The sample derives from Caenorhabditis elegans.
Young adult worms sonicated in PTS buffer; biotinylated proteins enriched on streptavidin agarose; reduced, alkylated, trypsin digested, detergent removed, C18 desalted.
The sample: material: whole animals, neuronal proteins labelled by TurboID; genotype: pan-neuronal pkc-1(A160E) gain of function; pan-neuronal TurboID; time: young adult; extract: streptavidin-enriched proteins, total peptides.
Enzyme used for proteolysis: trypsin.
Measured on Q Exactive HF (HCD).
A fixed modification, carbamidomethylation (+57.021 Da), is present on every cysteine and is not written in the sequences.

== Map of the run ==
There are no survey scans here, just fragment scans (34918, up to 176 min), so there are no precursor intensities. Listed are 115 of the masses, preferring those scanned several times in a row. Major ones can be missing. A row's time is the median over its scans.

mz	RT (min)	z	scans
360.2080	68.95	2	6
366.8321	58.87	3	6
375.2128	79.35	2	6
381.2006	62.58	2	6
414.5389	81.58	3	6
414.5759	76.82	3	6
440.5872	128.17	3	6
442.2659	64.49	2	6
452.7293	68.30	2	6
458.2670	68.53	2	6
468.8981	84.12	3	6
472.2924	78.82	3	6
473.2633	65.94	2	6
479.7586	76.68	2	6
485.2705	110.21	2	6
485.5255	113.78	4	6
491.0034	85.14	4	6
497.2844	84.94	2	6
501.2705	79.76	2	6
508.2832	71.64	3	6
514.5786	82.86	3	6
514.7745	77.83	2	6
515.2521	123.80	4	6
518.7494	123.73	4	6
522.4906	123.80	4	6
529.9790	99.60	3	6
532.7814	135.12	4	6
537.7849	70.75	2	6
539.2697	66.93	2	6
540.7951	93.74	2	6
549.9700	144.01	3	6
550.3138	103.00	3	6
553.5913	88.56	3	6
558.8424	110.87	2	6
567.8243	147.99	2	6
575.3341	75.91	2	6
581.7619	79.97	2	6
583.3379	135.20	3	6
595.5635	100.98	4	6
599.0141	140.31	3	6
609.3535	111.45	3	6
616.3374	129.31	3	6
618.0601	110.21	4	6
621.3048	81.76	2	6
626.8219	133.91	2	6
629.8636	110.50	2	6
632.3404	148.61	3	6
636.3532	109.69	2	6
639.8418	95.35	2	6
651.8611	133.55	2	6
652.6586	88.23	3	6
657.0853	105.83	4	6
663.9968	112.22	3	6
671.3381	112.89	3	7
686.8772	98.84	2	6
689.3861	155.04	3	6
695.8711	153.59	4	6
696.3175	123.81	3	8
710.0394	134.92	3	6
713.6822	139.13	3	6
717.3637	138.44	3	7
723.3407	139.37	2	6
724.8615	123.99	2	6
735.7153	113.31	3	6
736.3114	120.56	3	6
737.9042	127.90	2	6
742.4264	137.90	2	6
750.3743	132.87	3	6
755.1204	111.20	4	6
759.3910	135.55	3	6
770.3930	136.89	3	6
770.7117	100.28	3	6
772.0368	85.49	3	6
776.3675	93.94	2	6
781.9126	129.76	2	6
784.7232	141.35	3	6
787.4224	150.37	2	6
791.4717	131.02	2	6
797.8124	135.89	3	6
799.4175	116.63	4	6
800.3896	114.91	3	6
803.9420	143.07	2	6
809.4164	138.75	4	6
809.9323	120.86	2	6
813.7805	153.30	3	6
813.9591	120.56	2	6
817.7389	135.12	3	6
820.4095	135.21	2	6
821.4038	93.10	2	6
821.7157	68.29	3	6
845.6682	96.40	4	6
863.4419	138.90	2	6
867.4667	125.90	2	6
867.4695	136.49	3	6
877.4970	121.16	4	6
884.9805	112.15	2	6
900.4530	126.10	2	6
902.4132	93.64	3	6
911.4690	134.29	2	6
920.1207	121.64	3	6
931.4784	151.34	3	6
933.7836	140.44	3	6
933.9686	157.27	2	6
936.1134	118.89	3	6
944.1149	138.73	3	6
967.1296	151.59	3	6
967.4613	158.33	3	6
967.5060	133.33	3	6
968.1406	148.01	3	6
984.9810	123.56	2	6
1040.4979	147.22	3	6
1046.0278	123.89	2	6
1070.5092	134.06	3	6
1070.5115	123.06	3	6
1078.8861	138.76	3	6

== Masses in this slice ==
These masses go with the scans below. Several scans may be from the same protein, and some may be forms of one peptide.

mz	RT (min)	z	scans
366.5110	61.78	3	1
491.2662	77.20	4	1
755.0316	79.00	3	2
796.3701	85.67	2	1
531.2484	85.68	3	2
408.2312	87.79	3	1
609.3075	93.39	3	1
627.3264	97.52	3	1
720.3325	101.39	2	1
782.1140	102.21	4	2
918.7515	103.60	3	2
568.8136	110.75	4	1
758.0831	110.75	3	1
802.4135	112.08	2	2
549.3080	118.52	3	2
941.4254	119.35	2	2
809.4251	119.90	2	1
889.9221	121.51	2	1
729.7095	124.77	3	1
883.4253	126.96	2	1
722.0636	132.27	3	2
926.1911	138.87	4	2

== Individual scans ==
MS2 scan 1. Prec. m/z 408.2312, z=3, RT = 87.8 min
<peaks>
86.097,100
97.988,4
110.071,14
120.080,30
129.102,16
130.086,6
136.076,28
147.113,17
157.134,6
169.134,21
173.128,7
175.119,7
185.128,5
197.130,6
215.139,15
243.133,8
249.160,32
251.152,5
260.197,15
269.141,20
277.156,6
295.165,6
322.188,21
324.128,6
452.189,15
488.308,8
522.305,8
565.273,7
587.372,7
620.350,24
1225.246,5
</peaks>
Matched peaks:
147.113,y1
260.197,y2
488.308,y4
587.372,y5
324.128,b3
452.189,b4
565.273,b5
129.102,y1-H2O
130.086,y1-NH3
157.134,int. IA-CO
185.128,int. IA
86.097,imm. L/I
110.071,imm. H
First choice: ADHQIAVDILK (very high, 99%)
Protein: Sex-regulated protein janus-B (phip-1, P90861)

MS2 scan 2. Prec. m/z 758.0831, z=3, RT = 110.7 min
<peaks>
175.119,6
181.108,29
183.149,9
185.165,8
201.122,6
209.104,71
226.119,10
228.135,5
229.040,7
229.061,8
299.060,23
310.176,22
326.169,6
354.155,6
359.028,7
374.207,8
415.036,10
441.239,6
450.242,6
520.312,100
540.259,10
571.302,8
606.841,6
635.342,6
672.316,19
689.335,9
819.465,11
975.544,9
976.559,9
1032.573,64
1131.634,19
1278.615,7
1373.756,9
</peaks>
Matched peaks:
310.176,y2
520.312,y4
635.342,y5
819.465,y7
975.544,y9
1032.573,y10
1131.634,y11
1373.756,y13
209.104,b2
672.316,b6
450.242,b8^2
571.302,b10^2
354.155,b3-H2O
540.259,b5-H2O
441.239,b8-H2O^2
181.108,a2
228.135,int. GVA
326.169,int. LDP
374.207,int. PLY
First choice: HAYSVNKVELVGGVALDPLYK (very high, 99%)
Protein: Single-stranded DNA-binding protein, mitochondrial (mtss-1, P34496)

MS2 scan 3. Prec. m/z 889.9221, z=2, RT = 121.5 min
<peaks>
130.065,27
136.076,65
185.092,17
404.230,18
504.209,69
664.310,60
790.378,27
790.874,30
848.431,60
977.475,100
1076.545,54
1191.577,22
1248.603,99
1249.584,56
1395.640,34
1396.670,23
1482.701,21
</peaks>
Matched peaks:
664.310,y5
848.431,y7
977.475,y8
1076.545,y9
1191.577,y10
1248.603,y11
1482.701,y13
790.378,y14^2
185.092,int. PS
504.209,int. PSFGD
790.874,y14^2 M+1
First choice: AGAPSFGDVEALSCELR (very high, 99%)
Protein: NUP160 middle TPR domain-containing protein (npp-6, Q8T8M4)

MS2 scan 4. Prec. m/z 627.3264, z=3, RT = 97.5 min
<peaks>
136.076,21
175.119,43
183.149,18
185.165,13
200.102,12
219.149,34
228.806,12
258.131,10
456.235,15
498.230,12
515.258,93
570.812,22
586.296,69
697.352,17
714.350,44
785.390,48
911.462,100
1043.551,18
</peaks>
Matched peaks:
175.119,y1
515.258,y4
258.131,y4^2
586.296,y5
714.350,y6
785.390,y7
911.462,b8
456.235,b8^2
498.230,y4-NH3
185.165,a2
200.102,int. AQ
First choice: IVHFEAVDIAAQAPNER (high, 90%)
Protein: FHA domain-containing protein (C49A9.9, Q9BKP7)

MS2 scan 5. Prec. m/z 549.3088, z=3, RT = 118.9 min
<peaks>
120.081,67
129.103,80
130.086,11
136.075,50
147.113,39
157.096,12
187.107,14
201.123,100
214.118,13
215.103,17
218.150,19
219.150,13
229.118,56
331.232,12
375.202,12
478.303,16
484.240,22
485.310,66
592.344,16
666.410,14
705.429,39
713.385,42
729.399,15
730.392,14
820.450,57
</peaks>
Matched peaks:
147.113,y1
218.150,y2
331.232,y3
478.303,y4
592.344,y5
705.429,y6
820.450,y7
713.385,b7
129.103,y1-H2O
130.086,y1-NH3
201.123,y2-NH3
229.118,int. DL
375.202,int. LNF
484.240,int. PLSAD
120.081,imm. F
First choice: KTPLSADLDLNFLAK (very high, 99%)
Protein: Transitional endoplasmic reticulum ATPase homolog 2 (cdc-48.2, P54812)

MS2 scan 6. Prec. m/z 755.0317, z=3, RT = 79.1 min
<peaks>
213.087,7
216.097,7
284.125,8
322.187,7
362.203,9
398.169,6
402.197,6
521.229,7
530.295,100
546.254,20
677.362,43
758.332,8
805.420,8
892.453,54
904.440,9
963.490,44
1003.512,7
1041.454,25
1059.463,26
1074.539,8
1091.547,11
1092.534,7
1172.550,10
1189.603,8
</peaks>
Matched peaks:
362.203,y4
530.295,y6
677.362,y7
805.420,y8
892.453,y9
963.490,y10
1091.547,y11
402.197,b4
546.254,b6
758.332,b8
1059.463,b11
1172.550,b12
1041.454,b11-H2O
521.229,b11-H2O^2
213.087,int. PD
216.097,int. SQ
284.125,int. PDA
First choice: SKADGSPDAETLQASQFPASGAK (very high, 99%)
Protein: DUF1513 domain-containing protein (CELE_K09E2.3, Q21392)

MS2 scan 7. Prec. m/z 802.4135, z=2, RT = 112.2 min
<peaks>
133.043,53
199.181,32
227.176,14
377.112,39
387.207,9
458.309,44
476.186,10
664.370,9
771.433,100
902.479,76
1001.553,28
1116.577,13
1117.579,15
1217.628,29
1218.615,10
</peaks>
Matched peaks:
458.309,y4
771.433,y7
902.479,y8
1001.553,y9
1116.577,y10
1217.628,y11
227.176,b2
387.207,b3
199.181,a2
377.112,int. CTD
133.043,imm. C(cam)
1117.579,y10 M+1
First choice: LLCTDVMPTDGLIR (very high, 99%)
Protein: ABC transporter domain-containing protein (abcf-2, G5EFG4)

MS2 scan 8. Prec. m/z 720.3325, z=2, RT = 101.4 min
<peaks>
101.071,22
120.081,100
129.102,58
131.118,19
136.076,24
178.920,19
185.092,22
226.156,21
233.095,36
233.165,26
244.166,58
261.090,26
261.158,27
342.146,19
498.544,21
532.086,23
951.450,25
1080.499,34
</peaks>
Matched peaks:
244.166,y2
951.450,y8
1080.499,y9
261.090,b2
129.102,y1-H2O
226.156,y2-H2O
342.146,b3-H2O
233.095,a2
120.081,imm. F
First choice: EMVEAFCTDLPK (high, 90%)
Protein: AP-2 complex subunit alpha (apa-2, Q22601)

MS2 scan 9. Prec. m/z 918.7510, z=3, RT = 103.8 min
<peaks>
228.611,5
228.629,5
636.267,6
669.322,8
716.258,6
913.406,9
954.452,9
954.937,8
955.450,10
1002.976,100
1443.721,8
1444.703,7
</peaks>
Matched peaks:
913.406,y8
954.452,y18^2
1002.976,y19^2
636.267,b6
First choice: TADSNFNPPGFYSTAATVQHSAEADR (low, 60%); alternatively anything else (low, 40%)
Protein: ER membrane protein complex subunit 4 (perm-3, Q9N4N3), if the peptide is right

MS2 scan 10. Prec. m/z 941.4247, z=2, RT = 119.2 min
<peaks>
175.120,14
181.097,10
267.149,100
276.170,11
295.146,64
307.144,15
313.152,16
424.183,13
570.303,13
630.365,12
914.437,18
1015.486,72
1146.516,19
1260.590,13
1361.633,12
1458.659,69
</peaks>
Matched peaks:
175.120,y1
276.170,y2
570.303,y4
914.437,y7
1015.486,y8
1146.516,y9
1260.590,y10
1361.633,y11
1458.659,y12
295.146,b2
424.183,b3
267.149,a2
313.152,int. PTN
First choice: FFEPTNMTSEQFFTR (very high, 99%)
Protein: AP-2 complex subunit alpha (apa-2, Q22601)

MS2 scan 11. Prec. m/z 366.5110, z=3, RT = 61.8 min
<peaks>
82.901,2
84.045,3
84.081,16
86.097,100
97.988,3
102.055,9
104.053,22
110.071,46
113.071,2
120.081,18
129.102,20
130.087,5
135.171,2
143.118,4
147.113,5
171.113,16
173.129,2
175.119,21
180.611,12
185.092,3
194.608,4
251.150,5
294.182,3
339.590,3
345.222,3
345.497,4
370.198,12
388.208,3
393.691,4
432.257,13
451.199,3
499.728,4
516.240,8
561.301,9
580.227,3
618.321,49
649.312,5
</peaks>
Matched peaks:
147.113,y1
294.182,y2
649.312,y5
393.691,y6^2
451.199,y7^2
499.728,y8^2
129.102,y1-H2O
130.087,y1-NH3
84.081,imm. K-NH3
104.053,imm. M
110.071,imm. H
120.081,imm. F
First choice: VPDHSMHFK (very high, 99%)
Protein: Putative succinate dehydrogenase [ubiquinone] cytochrome b small subunit, mitochondrial (sdhd-1, O62215)

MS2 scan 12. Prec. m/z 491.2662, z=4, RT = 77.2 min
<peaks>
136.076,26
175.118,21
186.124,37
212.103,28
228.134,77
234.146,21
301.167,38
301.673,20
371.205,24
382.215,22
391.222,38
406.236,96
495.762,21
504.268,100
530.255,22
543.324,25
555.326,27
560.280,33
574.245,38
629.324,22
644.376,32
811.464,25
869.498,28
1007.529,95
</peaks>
Matched peaks:
175.118,y1
543.324,y5
644.376,y6
391.222,y7^2
1007.529,y9
504.268,y9^2
530.255,b5
629.324,b6
382.215,y7-H2O^2
495.762,y9-NH3^2
228.134,int. IN
First choice: TDKNAVINVPEHTGTPLR (high, 90%)
Protein: DUF1513 domain-containing protein (CELE_K09E2.3, Q21392)

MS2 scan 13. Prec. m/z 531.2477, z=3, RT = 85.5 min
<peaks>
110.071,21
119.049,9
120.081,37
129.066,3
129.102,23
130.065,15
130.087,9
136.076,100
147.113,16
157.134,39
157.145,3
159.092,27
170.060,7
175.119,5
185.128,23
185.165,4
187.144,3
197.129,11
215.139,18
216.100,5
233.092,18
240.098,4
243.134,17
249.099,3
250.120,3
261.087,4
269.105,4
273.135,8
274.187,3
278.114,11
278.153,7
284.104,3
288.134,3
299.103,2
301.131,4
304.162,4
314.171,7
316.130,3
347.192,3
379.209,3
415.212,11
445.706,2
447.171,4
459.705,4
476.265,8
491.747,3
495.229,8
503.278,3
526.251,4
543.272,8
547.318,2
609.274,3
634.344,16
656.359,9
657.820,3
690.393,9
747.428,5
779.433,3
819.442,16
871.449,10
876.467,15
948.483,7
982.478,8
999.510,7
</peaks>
Matched peaks:
147.113,y1
278.153,y2
415.212,y3
543.272,y4
656.359,y5
871.449,y7
999.510,y8
657.820,y10^2
278.114,b2
129.102,y1-H2O
130.087,y1-NH3
526.251,y4-NH3
982.478,y8-NH3
491.747,y8-NH3^2
261.087,b2-NH3
447.171,b3-NH3
250.120,a2
216.100,int. QS
269.105,int. HM
273.135,int. NW-CO
288.134,int. WE-CO
301.131,int. NW
316.130,int. WE
379.209,int. LQH
110.071,imm. H
136.076,imm. Y
159.092,imm. W
First choice: YNWEQSQLQHMK (very high, 99%)
Protein: ABC transporter domain-containing protein (abcf-2, G5EFG4)

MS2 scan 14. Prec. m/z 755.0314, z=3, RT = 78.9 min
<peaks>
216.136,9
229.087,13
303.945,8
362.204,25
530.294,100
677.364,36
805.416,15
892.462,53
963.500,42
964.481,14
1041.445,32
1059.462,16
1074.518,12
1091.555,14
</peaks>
The same precursor as scan 6 and at about the same time. Recurring here: scan 6's b11, y4, y6, y7, y8, y9, y10 and y11.
Matched peaks:
362.204,y4
530.294,y6
677.364,y7
805.416,y8
892.462,y9
963.500,y10
1091.555,y11
216.136,b2
1059.462,b11
1074.518,y11-NH3
1041.445,b11-H2O
First choice: SKADGSPDAETLQASQFPASGAK (high, 90%)
Protein: DUF1513 domain-containing protein (CELE_K09E2.3, Q21392)

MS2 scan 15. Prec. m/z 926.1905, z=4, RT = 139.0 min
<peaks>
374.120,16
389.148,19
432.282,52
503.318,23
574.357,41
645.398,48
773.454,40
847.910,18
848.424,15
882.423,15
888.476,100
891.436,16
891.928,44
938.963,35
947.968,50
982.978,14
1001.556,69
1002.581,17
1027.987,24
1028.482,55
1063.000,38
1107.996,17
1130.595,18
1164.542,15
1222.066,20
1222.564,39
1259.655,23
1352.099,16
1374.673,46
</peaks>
Matched peaks:
432.282,y4
503.318,y5
574.357,y6
645.398,y7
773.454,y8
888.476,y9
1001.556,y10
1130.595,y11
1259.655,y12
1374.673,y13
847.910,b16^2
891.436,b17^2
947.968,b18^2
1027.987,b19^2
1107.996,b20^2
1164.542,b21^2
1222.066,b22^2
882.423,b17-H2O^2
938.963,b18-H2O^2
374.120,int. DEE
389.148,int. CLD
1028.482,b19^2 M+1
1222.564,b22^2 M+1
First choice: KVETPTAMSSQHPSVNSLCCLDEELDQAAATLAK (high, 90%)
Protein: ABC transporter domain-containing protein (abcf-2, G5EFG4)

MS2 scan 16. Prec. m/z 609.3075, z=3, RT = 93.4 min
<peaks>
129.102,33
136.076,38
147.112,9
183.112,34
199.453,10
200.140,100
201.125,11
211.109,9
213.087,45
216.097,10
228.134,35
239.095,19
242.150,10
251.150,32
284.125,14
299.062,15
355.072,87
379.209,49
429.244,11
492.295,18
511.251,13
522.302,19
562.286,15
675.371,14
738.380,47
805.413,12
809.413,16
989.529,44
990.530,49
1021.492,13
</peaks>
Matched peaks:
522.302,y4
738.380,y6
809.413,y7
1021.492,y9
511.251,y9^2
251.150,b2
379.209,b3
492.295,b4
805.413,b7
284.125,int. PDA
First choice: IHQLPTDPDASEISFR (high, 90%)
Protein: NADH dehydrogenase [ubiquinone] 1 alpha subcomplex subunit 1 (B0205.13, Q336L1)

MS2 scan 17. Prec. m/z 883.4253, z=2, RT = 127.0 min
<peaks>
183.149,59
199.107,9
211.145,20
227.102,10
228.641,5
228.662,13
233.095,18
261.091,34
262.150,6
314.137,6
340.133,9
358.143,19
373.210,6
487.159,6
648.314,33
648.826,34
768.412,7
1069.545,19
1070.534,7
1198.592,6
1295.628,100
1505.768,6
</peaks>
Matched peaks:
262.150,y2
768.412,y6
1069.545,y9
1198.592,y10
1295.628,y11
648.314,y11^2
1505.768,y13
261.091,b2
358.143,b3
340.133,b3-H2O
233.095,a2
183.149,int. PI-CO
199.107,int. PE-CO
211.145,int. PI
227.102,int. PE
314.137,int. PES
First choice: EMPIPESVDMYLVSR (very high, 99%)
Protein: ABC transporter domain-containing protein (abcf-2, G5EFG4)

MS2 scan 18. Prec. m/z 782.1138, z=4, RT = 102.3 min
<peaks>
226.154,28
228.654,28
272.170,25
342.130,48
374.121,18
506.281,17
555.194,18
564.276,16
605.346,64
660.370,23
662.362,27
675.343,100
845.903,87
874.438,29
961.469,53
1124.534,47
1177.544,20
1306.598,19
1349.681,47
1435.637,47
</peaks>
Matched peaks:
272.170,y2
662.362,y6
874.438,y8
961.469,y9
1124.534,y10
1349.681,y12
675.343,y12^2
845.903,y15^2
564.276,y15^3
506.281,b4
605.346,b5
1177.544,b10
1306.598,b11
1435.637,b12
226.154,int. PK
342.130,int. PED
374.121,int. DEE
First choice: KFVMVNVEDDEEPEDPKYSPDGGYIPR (high, 90%)
Protein: Thioredoxin domain-containing protein (txdc-12.2, Q9N5S7)

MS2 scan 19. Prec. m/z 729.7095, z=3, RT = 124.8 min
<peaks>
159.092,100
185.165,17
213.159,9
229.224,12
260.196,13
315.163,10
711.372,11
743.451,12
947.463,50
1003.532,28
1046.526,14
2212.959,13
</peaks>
Matched peaks:
260.196,y2
947.463,y8
1046.526,y9
213.159,b2
185.165,a2
315.163,int. VSQ
159.092,imm. W
First choice: LVSQVAEEVWVCDNQGILK (low, 60%); alternatively anything else (low, 40%)
Protein: ABC transporter domain-containing protein (abcf-2, G5EFG4), if the peptide is right

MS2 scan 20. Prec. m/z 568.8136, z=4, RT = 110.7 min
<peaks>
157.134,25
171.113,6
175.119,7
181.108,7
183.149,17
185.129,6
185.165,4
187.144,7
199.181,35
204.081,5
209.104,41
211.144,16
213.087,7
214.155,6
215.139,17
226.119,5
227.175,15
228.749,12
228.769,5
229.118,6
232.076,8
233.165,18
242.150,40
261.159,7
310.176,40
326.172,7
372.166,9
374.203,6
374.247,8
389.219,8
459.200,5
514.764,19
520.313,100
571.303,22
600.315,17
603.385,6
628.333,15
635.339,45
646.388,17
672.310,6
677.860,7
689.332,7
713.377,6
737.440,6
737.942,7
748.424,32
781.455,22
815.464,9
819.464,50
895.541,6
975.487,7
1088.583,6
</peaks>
The same neutral mass as scan 2, at another charge and at about the same time. The peaks in common include that scan's b2, b6, b10^2, y2, y4, y5 and y7.
Matched peaks:
310.176,y2
520.313,y4
635.339,y5
748.424,y6
819.464,y7
209.104,b2
372.166,b3
459.200,b4
672.310,b6
514.764,b9^2
571.303,b10^2
677.860,b13^2
181.108,a2
157.134,int. AL-CO
171.113,int. VA
183.149,int. PL-CO
185.129,int. AL
211.144,int. PL
213.087,int. DP
229.118,int. VE
326.172,int. LDP
First choice: HAYSVNKVELVGGVALDPLYK (very high, 99%)
Protein: Single-stranded DNA-binding protein, mitochondrial (mtss-1, P34496)
Likely co-fragmented peptide: IIFLQICPDGASIKK/3 at m/z 568.32, with b2 227.175, b3 374.247, y6 603.385, y8 815.464, y9 975.487, y10 1088.583

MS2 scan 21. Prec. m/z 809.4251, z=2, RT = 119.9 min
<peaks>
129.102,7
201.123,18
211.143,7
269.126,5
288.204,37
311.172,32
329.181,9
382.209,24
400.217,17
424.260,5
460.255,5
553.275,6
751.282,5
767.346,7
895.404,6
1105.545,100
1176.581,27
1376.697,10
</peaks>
Matched peaks:
288.204,y2
460.255,y4
767.346,y6
895.404,y7
1105.545,y9
553.275,y9^2
1176.581,y10
1376.697,y12
329.181,b4
311.172,b4-H2O
424.260,b5-H2O
201.123,int. IS
211.143,int. PI
First choice: GAISLAPIQFCGDLR (very high, 99%)
Protein: NUP160 middle TPR domain-containing protein (npp-6, Q8T8M4)

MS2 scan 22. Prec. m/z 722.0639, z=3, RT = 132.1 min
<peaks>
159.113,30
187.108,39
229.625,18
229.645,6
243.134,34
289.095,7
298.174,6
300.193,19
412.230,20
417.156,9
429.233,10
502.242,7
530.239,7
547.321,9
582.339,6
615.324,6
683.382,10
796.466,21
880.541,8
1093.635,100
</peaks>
Matched peaks:
412.230,y4
582.339,y6
683.382,y7
796.466,y8
1093.635,y11
547.321,y11^2
187.108,b2
300.193,b3
429.233,b4
159.113,a2
243.134,int. LE
289.095,int. CGA
298.174,int. LPS
First choice: SVLELGCGAALPSILTAVHGAK (high, 90%)
Protein: protein-histidine N-methyltransferase (metl-18, Q21069)

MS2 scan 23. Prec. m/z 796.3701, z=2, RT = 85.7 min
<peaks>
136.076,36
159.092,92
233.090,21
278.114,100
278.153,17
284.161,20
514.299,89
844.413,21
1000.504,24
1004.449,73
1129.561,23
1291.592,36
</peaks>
Matched peaks:
278.153,y2
278.114,b2
136.076,imm. Y
159.092,imm. W
First choice: YNWEQSQLQHMK (low, 60%); alternatively anything else (low, 40%)
Protein: ABC transporter domain-containing protein (abcf-2, G5EFG4), if the peptide is right
Likely co-fragmented peptide: STISSLCNTDPEIR/2 at m/z 796.88, with y4 514.299, y7 844.413, y8 1004.449, y11 1291.592

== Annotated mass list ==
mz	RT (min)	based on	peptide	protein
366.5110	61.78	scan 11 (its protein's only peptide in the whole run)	VPDHSMHFK	sdhd-1 (rests on one peptide)
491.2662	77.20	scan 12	TDKNAVINVPEHTGTPLR	DUF1513 domain-containing protein (Q21392)
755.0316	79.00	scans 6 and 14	SKADGSPDAETLQASQFPASGAK	DUF1513 domain-containing protein (Q21392)
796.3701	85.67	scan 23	YNWEQSQLQHMK (uncertain)	abcf-2, if the peptide is right
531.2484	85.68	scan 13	YNWEQSQLQHMK	abcf-2
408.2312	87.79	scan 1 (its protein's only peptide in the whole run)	ADHQIAVDILK	phip-1 (rests on one peptide)
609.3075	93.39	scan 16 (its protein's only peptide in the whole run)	IHQLPTDPDASEISFR	NADH dehydrogenase [ubiquinone] 1 alpha subcomplex subunit 1 (Q336L1) (rests on one peptide)
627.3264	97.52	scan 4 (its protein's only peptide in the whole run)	IVHFEAVDIAAQAPNER	C49A9.9 (rests on one peptide)
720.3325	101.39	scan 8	EMVEAFCTDLPK	apa-2
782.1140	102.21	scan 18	KFVMVNVEDDEEPEDPKYSPDGGYIPR	txdc-12.2
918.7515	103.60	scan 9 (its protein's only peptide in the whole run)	TADSNFNPPGFYSTAATVQHSAEADR (uncertain)	perm-3, if the peptide is right (rests on one peptide)
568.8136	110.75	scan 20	HAYSVNKVELVGGVALDPLYK	mtss-1
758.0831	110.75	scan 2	HAYSVNKVELVGGVALDPLYK	mtss-1
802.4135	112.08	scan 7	LLCTDVMPTDGLIR	abcf-2
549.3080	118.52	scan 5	KTPLSADLDLNFLAK	cdc-48.2
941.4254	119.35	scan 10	FFEPTNMTSEQFFTR	apa-2
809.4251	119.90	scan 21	GAISLAPIQFCGDLR	npp-6
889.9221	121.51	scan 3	AGAPSFGDVEALSCELR	npp-6
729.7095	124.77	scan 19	LVSQVAEEVWVCDNQGILK (uncertain)	abcf-2, if the peptide is right
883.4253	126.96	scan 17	EMPIPESVDMYLVSR	abcf-2
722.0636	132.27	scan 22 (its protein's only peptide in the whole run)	SVLELGCGAALPSILTAVHGAK	metl-18 (rests on one peptide)
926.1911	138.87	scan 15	KVETPTAMSSQHPSVNSLCCLDEELDQAAATLAK	abcf-2

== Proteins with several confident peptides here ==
- Scans 3 and 21: 2 peptides of NUP160 middle TPR domain-containing protein (npp-6, Q8T8M4). These scans cover residues 577-591 and 772-788 of its 1525 residues.
- Scans 6, 12 and 14: 2 peptides of DUF1513 domain-containing protein (CELE_K09E2.3, Q21392). These scans cover residues 131-153 and 181-198 of its 210 residues.
- Scans 7, 13, 15 and 17: 4 peptides of ABC transporter domain-containing protein (abcf-2, G5EFG4). These scans cover residues 25-58, 131-145, 326-337 and 440-453 of its 622 residues. Scans 19 and 23 may belong here too.
- Scans 8 and 10: 2 peptides of AP-2 complex subunit alpha (apa-2, Q22601). These scans cover residues 141-152 and 812-826 of its 925 residues.